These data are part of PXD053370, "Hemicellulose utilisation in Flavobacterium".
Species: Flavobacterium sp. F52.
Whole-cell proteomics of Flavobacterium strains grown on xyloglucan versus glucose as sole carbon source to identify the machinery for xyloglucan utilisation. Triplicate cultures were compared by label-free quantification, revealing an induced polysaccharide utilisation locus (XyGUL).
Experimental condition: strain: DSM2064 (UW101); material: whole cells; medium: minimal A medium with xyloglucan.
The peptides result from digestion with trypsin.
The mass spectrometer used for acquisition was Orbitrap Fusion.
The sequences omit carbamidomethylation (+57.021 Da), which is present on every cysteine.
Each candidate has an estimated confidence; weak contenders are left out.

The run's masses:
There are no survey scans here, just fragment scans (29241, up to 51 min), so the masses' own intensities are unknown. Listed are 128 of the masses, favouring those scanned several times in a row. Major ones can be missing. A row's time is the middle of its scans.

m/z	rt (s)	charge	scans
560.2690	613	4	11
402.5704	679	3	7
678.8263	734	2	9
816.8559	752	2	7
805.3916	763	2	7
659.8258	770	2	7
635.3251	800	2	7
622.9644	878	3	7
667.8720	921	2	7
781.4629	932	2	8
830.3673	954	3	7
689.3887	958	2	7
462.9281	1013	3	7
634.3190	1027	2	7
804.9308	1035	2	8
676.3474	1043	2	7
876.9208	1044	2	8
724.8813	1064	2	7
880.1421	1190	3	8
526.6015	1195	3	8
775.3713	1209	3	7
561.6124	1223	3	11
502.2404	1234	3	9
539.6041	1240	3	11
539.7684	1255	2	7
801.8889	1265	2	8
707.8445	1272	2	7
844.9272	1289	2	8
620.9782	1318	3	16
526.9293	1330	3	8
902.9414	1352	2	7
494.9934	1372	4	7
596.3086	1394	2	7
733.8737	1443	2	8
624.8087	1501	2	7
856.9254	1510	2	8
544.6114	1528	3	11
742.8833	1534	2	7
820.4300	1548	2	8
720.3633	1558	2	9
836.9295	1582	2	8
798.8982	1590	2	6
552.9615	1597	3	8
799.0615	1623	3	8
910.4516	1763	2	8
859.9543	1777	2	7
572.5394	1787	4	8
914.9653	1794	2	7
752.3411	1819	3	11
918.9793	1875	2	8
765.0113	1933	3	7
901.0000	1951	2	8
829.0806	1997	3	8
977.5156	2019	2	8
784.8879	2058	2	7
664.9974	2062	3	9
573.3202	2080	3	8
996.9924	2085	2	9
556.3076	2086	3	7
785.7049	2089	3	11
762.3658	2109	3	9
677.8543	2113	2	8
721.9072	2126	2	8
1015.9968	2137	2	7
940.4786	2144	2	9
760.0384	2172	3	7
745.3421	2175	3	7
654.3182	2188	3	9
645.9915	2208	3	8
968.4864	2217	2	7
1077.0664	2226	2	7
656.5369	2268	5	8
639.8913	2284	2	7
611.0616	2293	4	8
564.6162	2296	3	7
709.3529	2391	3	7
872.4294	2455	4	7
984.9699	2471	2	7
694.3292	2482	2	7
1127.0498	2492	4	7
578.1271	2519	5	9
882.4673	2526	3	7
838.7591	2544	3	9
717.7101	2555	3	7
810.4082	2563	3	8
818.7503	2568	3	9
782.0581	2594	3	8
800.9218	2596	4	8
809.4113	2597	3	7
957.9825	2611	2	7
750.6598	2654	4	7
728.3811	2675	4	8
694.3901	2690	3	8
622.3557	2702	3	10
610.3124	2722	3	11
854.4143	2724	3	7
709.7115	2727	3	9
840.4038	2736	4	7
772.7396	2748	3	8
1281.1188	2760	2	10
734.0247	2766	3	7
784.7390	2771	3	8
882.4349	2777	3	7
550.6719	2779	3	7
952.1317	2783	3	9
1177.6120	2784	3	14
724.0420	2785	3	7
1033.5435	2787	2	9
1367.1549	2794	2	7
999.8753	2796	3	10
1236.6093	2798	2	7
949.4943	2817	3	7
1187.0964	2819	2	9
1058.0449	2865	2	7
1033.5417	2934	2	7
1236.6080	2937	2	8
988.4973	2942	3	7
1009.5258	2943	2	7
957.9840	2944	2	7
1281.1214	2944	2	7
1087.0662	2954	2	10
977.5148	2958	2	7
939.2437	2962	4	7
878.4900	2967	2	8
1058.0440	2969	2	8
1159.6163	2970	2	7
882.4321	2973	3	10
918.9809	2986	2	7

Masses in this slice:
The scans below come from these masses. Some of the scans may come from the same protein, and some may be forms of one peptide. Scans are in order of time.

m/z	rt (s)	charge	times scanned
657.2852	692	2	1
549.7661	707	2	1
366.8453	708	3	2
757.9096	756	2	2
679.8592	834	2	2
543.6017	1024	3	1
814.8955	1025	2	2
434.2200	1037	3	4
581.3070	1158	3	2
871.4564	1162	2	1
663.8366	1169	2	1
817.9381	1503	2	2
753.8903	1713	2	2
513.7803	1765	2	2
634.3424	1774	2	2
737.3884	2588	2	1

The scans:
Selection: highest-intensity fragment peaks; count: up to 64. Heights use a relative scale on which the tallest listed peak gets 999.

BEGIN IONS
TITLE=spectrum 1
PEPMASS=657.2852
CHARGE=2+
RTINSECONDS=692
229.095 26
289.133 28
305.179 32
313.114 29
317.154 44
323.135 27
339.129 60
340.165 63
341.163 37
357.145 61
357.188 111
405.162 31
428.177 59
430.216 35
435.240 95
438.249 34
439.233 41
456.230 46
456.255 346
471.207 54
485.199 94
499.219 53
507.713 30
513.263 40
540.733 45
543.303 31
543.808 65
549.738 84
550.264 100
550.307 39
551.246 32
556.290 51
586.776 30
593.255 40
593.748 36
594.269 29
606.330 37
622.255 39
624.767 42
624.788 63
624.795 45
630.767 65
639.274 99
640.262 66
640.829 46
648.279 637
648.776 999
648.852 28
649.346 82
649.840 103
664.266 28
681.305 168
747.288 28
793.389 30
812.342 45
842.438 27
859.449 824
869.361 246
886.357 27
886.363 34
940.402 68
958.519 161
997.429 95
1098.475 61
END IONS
Sequences that fit: {"QSTGAGMMDCKK": "99%"}
Source protein: Elongation factor Ts (tsf, A0A444VU99, Flavobacterium anhuiense)
Annotation:
- 289.133: int(CK)
- 357.145: b4-NH3
- 428.177: b5-NH3
- 435.240: y3
- 485.199: b6-NH3
- 499.219: y9(2+)
- 540.733: y10-H2O(2+)
- 549.738: y10(2+)
- 550.264: y4
- 593.255: y11(2+)
- 648.279: precursor-H2O(2+)
- 648.776: precursor-NH3(2+)
- 681.305: y5
- 747.288: b8-NH3
- 812.342: y6
- 869.361: y7
- 940.402: y8
- 997.429: y9
- 1098.475: y10
Another precursor seems to contribute: NNKVPEQTVTGK, 2+, precursor 657.85. Ions: y3 305.179, b3 357.188, b4 456.255, y8 859.449, y9 958.519

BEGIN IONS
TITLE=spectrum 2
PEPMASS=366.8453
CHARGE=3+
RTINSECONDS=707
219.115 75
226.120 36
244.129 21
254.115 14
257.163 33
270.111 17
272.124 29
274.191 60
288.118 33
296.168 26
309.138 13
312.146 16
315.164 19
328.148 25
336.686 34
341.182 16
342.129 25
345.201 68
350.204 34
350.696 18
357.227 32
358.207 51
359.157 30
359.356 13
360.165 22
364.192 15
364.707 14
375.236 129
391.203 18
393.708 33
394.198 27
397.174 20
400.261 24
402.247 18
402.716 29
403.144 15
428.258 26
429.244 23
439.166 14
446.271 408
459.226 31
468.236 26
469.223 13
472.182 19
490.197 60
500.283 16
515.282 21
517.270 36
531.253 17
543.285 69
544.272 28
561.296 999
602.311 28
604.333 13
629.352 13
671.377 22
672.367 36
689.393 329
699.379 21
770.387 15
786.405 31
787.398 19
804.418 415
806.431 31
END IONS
Sequences that fit: {"YMDKDATVR": "99%"}
Source protein: Dipeptidyl-peptidase (NU08_3140, A0A444VWJ3, Flavobacterium anhuiense)
Annotation:
- 244.129: int(DK)
- 257.163: y2-NH3
- 274.191: y2
- 288.118: int(DAT)
- 315.164: int(KDA)
- 336.686: y6-NH3(2+)
- 345.201: y6(2+)
- 357.227: y3-H2O
- 358.207: y3-NH3
- 359.157: int(DKD)
- 375.236: y3
- 393.708: y7-H2O(2+)
- 394.198: y7-NH3(2+)
- 402.716: y7(2+)
- 428.258: y4-H2O
- 429.244: y4-NH3
- 446.271: y4
- 459.226: y8-H2O(2+)
- 468.236: y8(2+)
- 490.197: int(MDKD)
- 543.285: y5-H2O
- 544.272: y5-NH3
- 561.296: y5
- 671.377: y6-H2O
- 672.367: y6-NH3
- 689.393: y6
- 786.405: y7-H2O
- 787.398: y7-NH3
- 804.418: y7

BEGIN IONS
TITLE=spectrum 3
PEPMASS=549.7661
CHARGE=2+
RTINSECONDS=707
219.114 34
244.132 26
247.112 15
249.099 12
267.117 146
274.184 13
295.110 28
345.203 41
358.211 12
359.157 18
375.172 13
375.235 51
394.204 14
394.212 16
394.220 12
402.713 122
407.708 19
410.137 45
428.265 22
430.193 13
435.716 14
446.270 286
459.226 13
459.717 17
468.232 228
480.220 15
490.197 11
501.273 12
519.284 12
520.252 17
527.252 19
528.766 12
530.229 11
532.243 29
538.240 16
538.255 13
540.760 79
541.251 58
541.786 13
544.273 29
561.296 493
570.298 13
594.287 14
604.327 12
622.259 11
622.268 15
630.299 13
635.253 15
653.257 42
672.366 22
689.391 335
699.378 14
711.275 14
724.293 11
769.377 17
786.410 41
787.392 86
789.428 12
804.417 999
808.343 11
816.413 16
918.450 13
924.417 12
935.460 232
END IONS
Same neutral mass as scan 2, in a different charge state and at about the same time. The peaks in common include that scan's y3, y4, y5, y6, y6(2+), y7, y7(2+) and y8(2+).
Sequences that fit: {"YMDKDATVR": "99%"}
Source protein: Dipeptidyl-peptidase (NU08_3140, A0A444VWJ3, Flavobacterium anhuiense)
Annotation:
- 267.117: a2
- 274.184: y2
- 295.110: b2
- 345.203: y6(2+)
- 358.211: y3-NH3
- 359.157: int(DKD)
- 375.235: y3
- 394.204: y7-NH3(2+)
- 402.713: y7(2+)
- 410.137: b3
- 428.265: y4-H2O
- 430.193: int(DKDA)
- 446.270: y4
- 459.226: y8-H2O(2+)
- 459.717: y8-NH3(2+)
- 468.232: y8(2+)
- 490.197: int(MDKD)
- 540.760: precursor-H2O(2+)
- 541.251: precursor-NH3(2+)
- 544.273: y5-NH3
- 561.296: y5
- 635.253: b5-H2O
- 653.257: b5
- 672.366: y6-NH3
- 689.391: y6
- 724.293: b6
- 786.410: y7-H2O
- 787.392: y7-NH3
- 804.417: y7
- 924.417: b8
- 935.460: y8

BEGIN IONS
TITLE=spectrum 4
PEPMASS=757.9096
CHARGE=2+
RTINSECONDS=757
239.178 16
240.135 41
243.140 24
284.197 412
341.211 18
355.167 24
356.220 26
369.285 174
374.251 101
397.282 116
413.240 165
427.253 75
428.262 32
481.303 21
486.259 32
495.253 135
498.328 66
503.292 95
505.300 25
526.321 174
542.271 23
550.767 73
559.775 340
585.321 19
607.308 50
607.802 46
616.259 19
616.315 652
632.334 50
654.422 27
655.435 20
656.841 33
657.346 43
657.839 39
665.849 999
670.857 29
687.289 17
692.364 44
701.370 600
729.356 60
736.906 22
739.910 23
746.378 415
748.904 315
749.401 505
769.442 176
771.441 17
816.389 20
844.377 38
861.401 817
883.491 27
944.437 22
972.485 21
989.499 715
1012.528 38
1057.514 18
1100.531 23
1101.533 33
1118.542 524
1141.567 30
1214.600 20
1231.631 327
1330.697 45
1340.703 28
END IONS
Sequences that fit: {"IAVIEKDNEEAKR": "99%"}
Source protein: Elongation factor Ts (tsf, A0A444VU99, Flavobacterium anhuiense)
Annotation:
- 284.197: b3
- 369.285: a4
- 374.251: y3
- 397.282: b4
- 413.240: int(AVIE)
- 486.259: int(IEKD)
- 495.253: y8(2+)
- 498.328: a5
- 503.292: y4
- 526.321: b5
- 550.767: y9-H2O(2+)
- 559.775: y9(2+)
- 607.308: y10-H2O(2+)
- 607.802: y10-NH3(2+)
- 616.315: y10(2+)
- 632.334: y5
- 654.422: b6
- 656.841: y11-H2O(2+)
- 657.346: y11-H2O(2+) M+1
- 665.849: y11(2+)
- 670.857: b12(2+)
- 692.364: y12-H2O(2+)
- 701.370: y12(2+)
- 729.356: y6-NH3
- 746.378: y6
- 748.904: precursor-H2O(2+)
- 749.401: precursor-NH3(2+)
- 769.442: b7
- 844.377: y7-NH3
- 861.401: y7
- 883.491: b8
- 989.499: y8
- 1012.528: b9
- 1100.531: y9-H2O
- 1118.542: y9
- 1141.567: b10
- 1214.600: y10-NH3
- 1231.631: y10
- 1330.697: y11
- 1340.703: b12

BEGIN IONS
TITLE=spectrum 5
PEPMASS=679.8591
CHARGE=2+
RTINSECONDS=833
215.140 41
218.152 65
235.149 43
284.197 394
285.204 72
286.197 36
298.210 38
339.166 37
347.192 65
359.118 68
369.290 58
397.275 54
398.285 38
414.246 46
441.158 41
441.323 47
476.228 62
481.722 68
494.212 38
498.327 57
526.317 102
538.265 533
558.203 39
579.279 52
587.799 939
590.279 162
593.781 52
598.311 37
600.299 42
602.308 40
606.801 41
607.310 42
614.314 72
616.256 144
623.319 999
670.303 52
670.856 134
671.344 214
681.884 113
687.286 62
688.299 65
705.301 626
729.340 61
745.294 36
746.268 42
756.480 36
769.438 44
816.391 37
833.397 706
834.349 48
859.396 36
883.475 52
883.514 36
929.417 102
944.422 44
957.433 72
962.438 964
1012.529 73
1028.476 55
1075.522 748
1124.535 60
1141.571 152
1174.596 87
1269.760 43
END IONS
Compared with scan 4, the neutral mass is about 156.10 Da lighter. The peaks in common include scan 4's b3, b4, b5, b7, b8, b9 and b10. Moved by the same mass: that scan's y3 to 218.152 (y2 here), y4 to 347.192 (y3 here), y5 to 476.228 (y4 here), y6 to 590.279 (y5 here), y7 to 705.301 (y6 here).
Sequences that fit: {"IAVIEKDNEEAK": "99%"}
Source protein: Elongation factor Ts (tsf, A0A444VU99, Flavobacterium anhuiense)
Annotation:
- 218.152: y2
- 284.197: b3
- 347.192: y3
- 359.118: int(DNE)
- 397.275: b4
- 476.228: y4
- 481.722: y8(2+)
- 498.327: a5
- 526.317: b5
- 538.265: y9(2+)
- 579.279: y10-NH3(2+)
- 587.799: y10(2+)
- 590.279: y5
- 606.801: b11(2+)
- 614.314: y11-H2O(2+)
- 623.319: y11(2+)
- 670.856: precursor-H2O(2+)
- 671.344: precursor-NH3(2+)
- 687.286: y6-H2O
- 705.301: y6
- 769.438: b7
- 833.397: y7
- 883.475: b8
- 944.422: y8-H2O
- 962.438: y8
- 1012.529: b9
- 1075.522: y9
- 1124.535: b10-NH3
- 1141.571: b10
- 1174.596: y10

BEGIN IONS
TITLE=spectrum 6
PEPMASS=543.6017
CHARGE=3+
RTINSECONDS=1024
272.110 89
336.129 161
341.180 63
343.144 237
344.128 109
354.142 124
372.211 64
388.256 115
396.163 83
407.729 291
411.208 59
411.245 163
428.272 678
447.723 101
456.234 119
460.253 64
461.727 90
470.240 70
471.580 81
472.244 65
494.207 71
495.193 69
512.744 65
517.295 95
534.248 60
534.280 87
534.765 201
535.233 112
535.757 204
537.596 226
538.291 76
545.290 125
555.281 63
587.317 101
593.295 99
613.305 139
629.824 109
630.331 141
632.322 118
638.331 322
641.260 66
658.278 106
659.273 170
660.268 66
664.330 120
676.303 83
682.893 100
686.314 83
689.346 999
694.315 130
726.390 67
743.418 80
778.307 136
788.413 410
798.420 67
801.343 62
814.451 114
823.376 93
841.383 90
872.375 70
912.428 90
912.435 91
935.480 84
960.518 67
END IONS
Sequences that fit: {"ESHPDKFVGDEAGLK": "99%"}
Annotation:
- 336.129: b3-H2O
- 341.180: int(PDK)
- 354.142: b3
- 388.256: y4
- 461.727: b8-H2O(2+)
- 471.580: y13(3+)
- 517.295: y5
- 537.596: precursor-H2O(3+)
- 587.317: int(PDKFV)
- 629.824: y12-NH3(2+)
- 630.331: y12-NH3(2+) M+1
- 632.322: y6
- 638.331: y12(2+)
- 676.303: b6-H2O
- 689.346: y7
- 694.315: b6
- 788.413: y8
- 823.376: b7-H2O
- 841.383: b7
- 935.480: y9

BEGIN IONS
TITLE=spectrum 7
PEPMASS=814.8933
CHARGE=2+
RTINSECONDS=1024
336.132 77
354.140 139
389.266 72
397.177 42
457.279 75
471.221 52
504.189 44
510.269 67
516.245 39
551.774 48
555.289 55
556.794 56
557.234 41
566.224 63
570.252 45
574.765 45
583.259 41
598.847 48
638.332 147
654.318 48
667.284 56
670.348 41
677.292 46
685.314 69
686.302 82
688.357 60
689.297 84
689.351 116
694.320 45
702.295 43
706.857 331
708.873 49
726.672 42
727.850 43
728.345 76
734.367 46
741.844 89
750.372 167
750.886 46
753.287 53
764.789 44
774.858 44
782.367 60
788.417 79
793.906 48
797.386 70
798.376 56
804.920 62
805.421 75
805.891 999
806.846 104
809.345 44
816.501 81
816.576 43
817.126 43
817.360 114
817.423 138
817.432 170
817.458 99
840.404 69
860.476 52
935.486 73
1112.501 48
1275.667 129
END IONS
The same neutral mass as scan 6, at another charge and at about the same time. Recurring here: scan 6's b3, b6, y7, y8, y9 and y12(2+).
Sequences that fit: {"ESHPDKFVGDEAGLK": "99%"}
Annotation:
- 336.132: b3-H2O
- 354.140: b3
- 566.224: b5
- 638.332: y12(2+)
- 677.292: b6-NH3
- 685.314: b13(2+)
- 689.351: y7
- 694.320: b6
- 706.857: y13(2+)
- 741.844: b14(2+)
- 750.372: y14(2+)
- 788.417: y8
- 805.891: precursor-H2O(2+)
- 935.486: y9
- 1112.501: b10
- 1275.667: y12

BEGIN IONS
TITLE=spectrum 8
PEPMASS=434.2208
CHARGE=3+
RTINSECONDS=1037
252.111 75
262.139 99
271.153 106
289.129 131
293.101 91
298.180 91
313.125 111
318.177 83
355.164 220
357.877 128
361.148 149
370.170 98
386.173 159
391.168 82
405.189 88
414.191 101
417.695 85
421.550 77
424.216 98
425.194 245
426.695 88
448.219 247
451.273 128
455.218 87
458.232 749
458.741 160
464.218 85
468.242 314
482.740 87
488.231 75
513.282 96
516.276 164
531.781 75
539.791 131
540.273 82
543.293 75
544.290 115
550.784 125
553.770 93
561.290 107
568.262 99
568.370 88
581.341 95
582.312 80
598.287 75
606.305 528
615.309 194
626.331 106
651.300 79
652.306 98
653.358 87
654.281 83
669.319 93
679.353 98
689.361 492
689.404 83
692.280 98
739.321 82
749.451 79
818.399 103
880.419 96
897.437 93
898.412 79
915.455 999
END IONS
Sequences that fit: {"AEGKPEQIWDK": "99%"}
Source protein: Elongation factor Ts (tsf, A0A444VU99, Flavobacterium anhuiense)
Annotation:
- 262.139: y2
- 448.219: y3
- 458.232: y7(2+)
- 468.242: int(PEQI)
- 543.293: y4-H2O
- 550.784: y9(2+)
- 606.305: y10-H2O(2+)
- 615.309: y10(2+)
- 689.361: y5
- 818.399: y6
- 897.437: y7-H2O
- 915.455: y7

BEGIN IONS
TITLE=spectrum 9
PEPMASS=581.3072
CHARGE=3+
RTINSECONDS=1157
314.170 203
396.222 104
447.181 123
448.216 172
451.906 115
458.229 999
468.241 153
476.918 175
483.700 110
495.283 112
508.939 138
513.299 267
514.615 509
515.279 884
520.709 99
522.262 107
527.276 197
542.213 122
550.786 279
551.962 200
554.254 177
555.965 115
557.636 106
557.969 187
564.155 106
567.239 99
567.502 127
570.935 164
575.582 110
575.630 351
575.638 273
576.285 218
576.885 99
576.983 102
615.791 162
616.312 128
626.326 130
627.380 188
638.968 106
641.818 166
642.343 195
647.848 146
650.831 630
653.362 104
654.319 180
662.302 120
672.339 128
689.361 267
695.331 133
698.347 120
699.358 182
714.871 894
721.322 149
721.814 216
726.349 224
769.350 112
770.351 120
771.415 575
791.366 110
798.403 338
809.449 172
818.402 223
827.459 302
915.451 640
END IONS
Against scan 8, this peptide measures about 441.26 Da heavier. Recurring here: scan 8's y3, y5, y6, y7, y7(2+) and y9(2+).
Sequences that fit: {"AELKAEGKPEQIWDK": "99%"}
Source protein: Elongation factor Ts (tsf, A0A444VU99, Flavobacterium anhuiense)
Annotation:
- 314.170: b3
- 448.216: y3
- 458.229: y7(2+)
- 468.241: int(PEQI)
- 476.918: y12(3+)
- 495.283: b5-H2O
- 513.299: b5
- 514.615: y13(3+)
- 527.276: b10(2+)
- 550.786: y9(2+)
- 575.630: precursor-NH3(3+)
- 641.818: y11-H2O(2+)
- 642.343: b6
- 647.848: b12(2+)
- 650.831: y11(2+)
- 654.319: int(PEQIW)
- 672.339: y5-NH3
- 689.361: y5
- 699.358: b7
- 714.871: y12(2+)
- 769.350: int(PEQIWD)
- 771.415: y13(2+)
- 798.403: b14(2+)
- 809.449: b8-H2O
- 818.402: y6
- 827.459: b8
- 915.451: y7

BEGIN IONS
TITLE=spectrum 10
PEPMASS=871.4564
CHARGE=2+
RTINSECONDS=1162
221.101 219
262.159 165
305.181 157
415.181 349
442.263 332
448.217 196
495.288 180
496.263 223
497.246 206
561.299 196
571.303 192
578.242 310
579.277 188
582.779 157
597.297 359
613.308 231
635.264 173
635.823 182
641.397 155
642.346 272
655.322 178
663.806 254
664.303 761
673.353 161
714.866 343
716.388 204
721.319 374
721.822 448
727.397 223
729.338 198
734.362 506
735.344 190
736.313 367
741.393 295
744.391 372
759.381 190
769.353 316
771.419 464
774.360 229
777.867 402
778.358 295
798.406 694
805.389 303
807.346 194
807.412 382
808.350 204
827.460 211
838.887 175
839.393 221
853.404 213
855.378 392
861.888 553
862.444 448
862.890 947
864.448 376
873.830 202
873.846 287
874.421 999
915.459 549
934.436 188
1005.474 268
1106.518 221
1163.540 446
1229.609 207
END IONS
The same neutral mass as scan 9, at another charge and at about the same time. The peaks in common include scan 9's b6, b8, b14(2+), y3, y7, y12(2+) and y13(2+).
Sequences that fit: {"AELKAEGKPEQIWDK": "99%"}
Source protein: Elongation factor Ts (tsf, A0A444VU99, Flavobacterium anhuiense)
Annotation:
- 442.263: b4
- 448.217: y3
- 495.288: b5-H2O
- 561.299: y4
- 642.346: b6
- 714.866: y12(2+)
- 769.353: int(PEQIWD)
- 771.419: y13(2+)
- 798.406: b14(2+)
- 827.460: b8
- 862.444: precursor-H2O(2+)
- 915.459: y7
- 1229.609: y10

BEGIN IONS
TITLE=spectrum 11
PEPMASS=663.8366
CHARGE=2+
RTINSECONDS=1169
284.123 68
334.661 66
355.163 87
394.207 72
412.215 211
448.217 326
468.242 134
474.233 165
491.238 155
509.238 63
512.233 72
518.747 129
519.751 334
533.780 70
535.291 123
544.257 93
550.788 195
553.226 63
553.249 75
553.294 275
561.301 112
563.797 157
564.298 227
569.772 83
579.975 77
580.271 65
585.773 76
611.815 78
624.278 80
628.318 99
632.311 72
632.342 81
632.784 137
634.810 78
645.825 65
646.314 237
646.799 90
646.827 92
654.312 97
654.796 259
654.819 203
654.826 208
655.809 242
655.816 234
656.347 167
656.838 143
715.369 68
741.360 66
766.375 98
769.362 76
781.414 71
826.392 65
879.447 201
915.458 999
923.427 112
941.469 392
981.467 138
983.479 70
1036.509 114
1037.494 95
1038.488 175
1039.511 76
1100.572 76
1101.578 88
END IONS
Relative to scan 8, the neutral mass is about 26.02 Da heavier. Shared peaks include scan 8's y3, y7 and y9(2+).
Sequences that fit: {"(+26)-AEGKPEQIWDK": "55%", "something else": "45%"}
Source protein: Elongation factor Ts (tsf, A0A444VU99, Flavobacterium anhuiense), if the peptide is right
Annotation:
- 284.123: b3
- 355.163: int(PEQ)
- 394.207: b4-H2O
- 412.215: b4
- 448.217: y3
- 468.242: int(PEQI)
- 550.788: y9(2+)
- 561.301: y4
- 654.826: precursor-H2O(2+)
- 766.375: b7
- 879.447: b8
- 915.458: y7
- 1100.572: y9
- 1101.578: y9 M+1

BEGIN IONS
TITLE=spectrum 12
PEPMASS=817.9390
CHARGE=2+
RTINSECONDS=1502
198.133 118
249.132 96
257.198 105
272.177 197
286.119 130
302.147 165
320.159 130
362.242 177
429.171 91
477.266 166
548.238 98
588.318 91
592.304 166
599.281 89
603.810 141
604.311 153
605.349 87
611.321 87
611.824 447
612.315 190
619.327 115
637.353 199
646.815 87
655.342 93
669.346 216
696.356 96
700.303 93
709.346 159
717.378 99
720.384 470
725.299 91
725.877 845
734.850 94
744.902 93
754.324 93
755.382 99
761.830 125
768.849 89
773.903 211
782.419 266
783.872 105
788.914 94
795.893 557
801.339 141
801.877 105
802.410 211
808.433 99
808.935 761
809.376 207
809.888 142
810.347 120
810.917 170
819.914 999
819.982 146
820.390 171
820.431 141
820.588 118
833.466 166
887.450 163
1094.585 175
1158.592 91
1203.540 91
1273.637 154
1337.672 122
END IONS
Sequences that fit: {"ALLDQNFIKDDSKK": "99%"}
Source protein: Elongation factor Ts (tsf, A0A444VU99, Flavobacterium anhuiense)
Annotation:
- 257.198: y2-H2O
- 362.242: y3
- 477.266: y4
- 592.304: y5
- 611.824: y10(2+)
- 655.342: b6
- 669.346: y11(2+)
- 717.378: y12-NH3(2+)
- 720.384: y6
- 725.877: y12(2+)
- 744.902: b13(2+)
- 773.903: y13-NH3(2+)
- 782.419: y13(2+)
- 802.410: b7
- 808.935: precursor-H2O(2+)
- 833.466: y7
- 1094.585: y9
- 1273.637: b11
- 1337.672: y11

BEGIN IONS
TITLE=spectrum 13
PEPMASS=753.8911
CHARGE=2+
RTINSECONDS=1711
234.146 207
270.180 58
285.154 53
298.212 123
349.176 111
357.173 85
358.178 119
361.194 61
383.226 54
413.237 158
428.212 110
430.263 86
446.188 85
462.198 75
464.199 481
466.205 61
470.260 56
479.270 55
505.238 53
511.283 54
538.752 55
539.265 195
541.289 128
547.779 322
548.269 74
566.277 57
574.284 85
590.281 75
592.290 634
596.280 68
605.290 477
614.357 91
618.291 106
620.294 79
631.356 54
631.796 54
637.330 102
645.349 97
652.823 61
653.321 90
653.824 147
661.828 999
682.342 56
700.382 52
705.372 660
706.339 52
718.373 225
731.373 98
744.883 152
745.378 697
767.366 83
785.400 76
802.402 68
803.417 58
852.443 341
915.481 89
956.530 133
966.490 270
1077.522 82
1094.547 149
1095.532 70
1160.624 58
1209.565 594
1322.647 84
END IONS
Relative to scan 12, this peptide measures about 128.10 Da lighter. Shared peaks include scan 12's b7. Moved by the same mass: that scan's y3 to 234.146 (y2 here), y4 to 349.176 (y3 here), y5 to 464.199 (y4 here), y6 to 592.290 (y5 here), y7 to 705.372 (y6 here).
Sequences that fit: {"ALLDQNFIKDDSK": "99%"}
Source protein: Elongation factor Ts (tsf, A0A444VU99, Flavobacterium anhuiense)
Annotation:
- 234.146: y2
- 298.212: b3
- 349.176: y3
- 357.173: int(LDQ)
- 413.237: b4
- 446.188: y4-H2O
- 464.199: y4
- 470.260: int(LLDQ)
- 539.265: y9-NH3(2+)
- 541.289: b5
- 547.779: y9(2+)
- 574.284: y5-H2O
- 592.290: y5
- 596.280: y10-H2O(2+)
- 605.290: y10(2+)
- 637.330: b11(2+)
- 652.823: y11-H2O(2+)
- 653.321: y11-NH3(2+)
- 661.828: y11(2+)
- 705.372: y6
- 718.373: y12(2+)
- 744.883: precursor-H2O(2+)
- 745.378: precursor-NH3(2+)
- 802.402: b7
- 852.443: y7
- 915.481: b8
- 966.490: y8
- 1077.522: y9-NH3
- 1094.547: y9
- 1209.565: y10
- 1322.647: y11

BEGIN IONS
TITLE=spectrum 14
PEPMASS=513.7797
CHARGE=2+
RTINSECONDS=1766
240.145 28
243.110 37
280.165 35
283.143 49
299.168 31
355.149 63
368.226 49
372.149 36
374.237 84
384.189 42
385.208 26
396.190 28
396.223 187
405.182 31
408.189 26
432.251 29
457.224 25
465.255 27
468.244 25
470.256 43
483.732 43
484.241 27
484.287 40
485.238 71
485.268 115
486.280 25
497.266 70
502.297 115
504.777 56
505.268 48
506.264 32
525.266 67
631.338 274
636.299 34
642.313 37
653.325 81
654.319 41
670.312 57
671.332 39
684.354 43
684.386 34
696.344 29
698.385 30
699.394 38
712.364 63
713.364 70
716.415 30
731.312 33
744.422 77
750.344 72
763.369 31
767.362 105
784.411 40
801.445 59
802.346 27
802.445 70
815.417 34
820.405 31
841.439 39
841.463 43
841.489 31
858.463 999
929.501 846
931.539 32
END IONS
Sequences that fit: {"PAGGIEQNIK": "99%"}
Source protein: Dipeptidyl-peptidase (NU08_3140, A0A444VWJ3, Flavobacterium anhuiense)
Annotation:
- 243.110: int(QN)
- 283.143: b4
- 299.168: int(AGGI)
- 368.226: a5
- 372.149: int(EQN)
- 374.237: y3
- 396.223: b5
- 465.255: y9(2+)
- 484.287: y4-H2O
- 485.238: int(IEQN)
- 485.268: y4-NH3
- 502.297: y4
- 504.777: precursor-H2O(2+)
- 505.268: precursor-NH3(2+)
- 525.266: b6
- 631.338: y5
- 636.299: b7-NH3
- 653.325: b7
- 744.422: y6
- 750.344: b8-NH3
- 767.362: b8
- 784.411: y7-NH3
- 801.445: y7
- 841.439: y8-NH3
- 858.463: y8
- 929.501: y9

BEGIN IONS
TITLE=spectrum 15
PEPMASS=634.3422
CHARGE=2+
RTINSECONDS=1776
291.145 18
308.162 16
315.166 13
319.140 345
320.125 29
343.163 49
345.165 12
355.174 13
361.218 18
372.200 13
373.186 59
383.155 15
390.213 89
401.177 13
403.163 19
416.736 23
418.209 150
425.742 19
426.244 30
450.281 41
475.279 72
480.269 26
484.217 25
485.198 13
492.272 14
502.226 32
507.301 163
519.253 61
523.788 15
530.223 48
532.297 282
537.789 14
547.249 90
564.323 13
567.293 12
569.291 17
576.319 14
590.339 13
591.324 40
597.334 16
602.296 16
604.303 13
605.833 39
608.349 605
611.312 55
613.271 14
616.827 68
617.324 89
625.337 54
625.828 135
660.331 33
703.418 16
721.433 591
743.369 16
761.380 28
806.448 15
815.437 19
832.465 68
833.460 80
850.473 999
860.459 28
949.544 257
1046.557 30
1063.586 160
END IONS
Sequences that fit: {"GFNVEITGFKR": "99%"}
Source protein: Elongation factor Ts (tsf, A0A444VU99, Flavobacterium anhuiense)
Annotation:
- 291.145: a3
- 319.140: b3
- 343.163: int(NVE)
- 361.218: y6(2+)
- 390.213: a4
- 401.177: b4-NH3
- 416.736: y7-H2O(2+)
- 418.209: b4
- 425.742: y7(2+)
- 450.281: y3
- 475.279: y8(2+)
- 507.301: y4
- 519.253: a5
- 523.788: y9-NH3(2+)
- 530.223: b5-NH3
- 532.297: y9(2+)
- 547.249: b5
- 590.339: y5-H2O
- 591.324: y5-NH3
- 605.833: y10(2+)
- 608.349: y5
- 625.337: precursor-H2O(2+)
- 625.828: precursor-NH3(2+)
- 660.331: b6
- 703.418: y6-H2O
- 721.433: y6
- 743.369: b7-H2O
- 761.380: b7
- 832.465: y7-H2O
- 850.473: y7
- 949.544: y8
- 1046.557: y9-NH3
- 1063.586: y9

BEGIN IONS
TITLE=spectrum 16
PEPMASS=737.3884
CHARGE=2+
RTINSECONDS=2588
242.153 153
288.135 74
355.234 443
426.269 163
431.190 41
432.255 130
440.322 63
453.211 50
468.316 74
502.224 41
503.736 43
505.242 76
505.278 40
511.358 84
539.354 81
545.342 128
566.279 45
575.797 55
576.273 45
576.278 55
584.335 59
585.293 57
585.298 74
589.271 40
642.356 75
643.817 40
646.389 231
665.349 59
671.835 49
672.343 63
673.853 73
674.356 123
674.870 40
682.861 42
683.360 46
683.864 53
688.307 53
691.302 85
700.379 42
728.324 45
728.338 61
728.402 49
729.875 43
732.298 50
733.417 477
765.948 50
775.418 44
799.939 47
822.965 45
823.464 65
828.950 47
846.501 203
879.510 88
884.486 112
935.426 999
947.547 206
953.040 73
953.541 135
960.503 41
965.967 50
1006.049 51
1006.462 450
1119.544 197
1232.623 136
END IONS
Sequences that fit: {"LQLLAPFDAWDGK": "99%"}
Source protein: Aconitate hydratase A (acn, A0AAC9D1C3, Flavobacterium anhuiense)
Annotation:
- 242.153: b2
- 355.234: b3
- 426.269: int(QLLA)
- 431.190: int(APFD)
- 440.322: a4
- 468.316: b4
- 503.736: y9(2+)
- 505.242: y4
- 511.358: a5
- 539.354: b5
- 576.278: y5
- 671.835: y12-H2O(2+)
- 672.343: y12-NH3(2+)
- 691.302: y6
- 732.298: int(PFDAWD)
- 935.426: y8
- 1006.462: y9
- 1119.544: y10
- 1232.623: y11
Another precursor seems to contribute: GTFFINDKLNITLSTLGSIR, 3+, precursor 737.41. Ions: y4 432.255, b4 453.211, y5 545.342, y6 646.389, y7 733.417, y8 846.501, y9 947.547

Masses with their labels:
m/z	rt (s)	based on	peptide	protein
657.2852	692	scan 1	QSTGAGMMDCKK	tsf
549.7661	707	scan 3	YMDKDATVR	Dipeptidyl-peptidase (A0A444VWJ3)
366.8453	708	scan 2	YMDKDATVR	Dipeptidyl-peptidase (A0A444VWJ3)
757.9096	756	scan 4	IAVIEKDNEEAKR	tsf
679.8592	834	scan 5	IAVIEKDNEEAK	tsf
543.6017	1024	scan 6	ESHPDKFVGDEAGLK	-
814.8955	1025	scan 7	ESHPDKFVGDEAGLK	-
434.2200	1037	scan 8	AEGKPEQIWDK	tsf
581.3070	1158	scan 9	AELKAEGKPEQIWDK	tsf
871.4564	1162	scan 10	AELKAEGKPEQIWDK	tsf
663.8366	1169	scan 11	(+26)-AEGKPEQIWDK (uncertain)	tsf, if the peptide is right
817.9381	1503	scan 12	ALLDQNFIKDDSKK	tsf
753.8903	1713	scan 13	ALLDQNFIKDDSK	tsf
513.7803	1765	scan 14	PAGGIEQNIK	Dipeptidyl-peptidase (A0A444VWJ3)
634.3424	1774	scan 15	GFNVEITGFKR	tsf
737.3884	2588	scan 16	LQLLAPFDAWDGK	acn

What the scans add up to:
- Scans 1, 4, 5, 8, 9, 10, 12, 13 and 15: 8 peptides of Elongation factor Ts (tsf, A0A444VU99, Flavobacterium anhuiense). These scans cover residues 32-43, 226-238, 269-283, 304-317 and 324-334 of its 338 residues. Scan 11 may belong here too.
- Scans 2, 3 and 14: 2 peptides of Dipeptidyl-peptidase (NU08_3140, A0A444VWJ3, Flavobacterium anhuiense). These scans cover residues 277-286 and 306-314 of its 714 residues.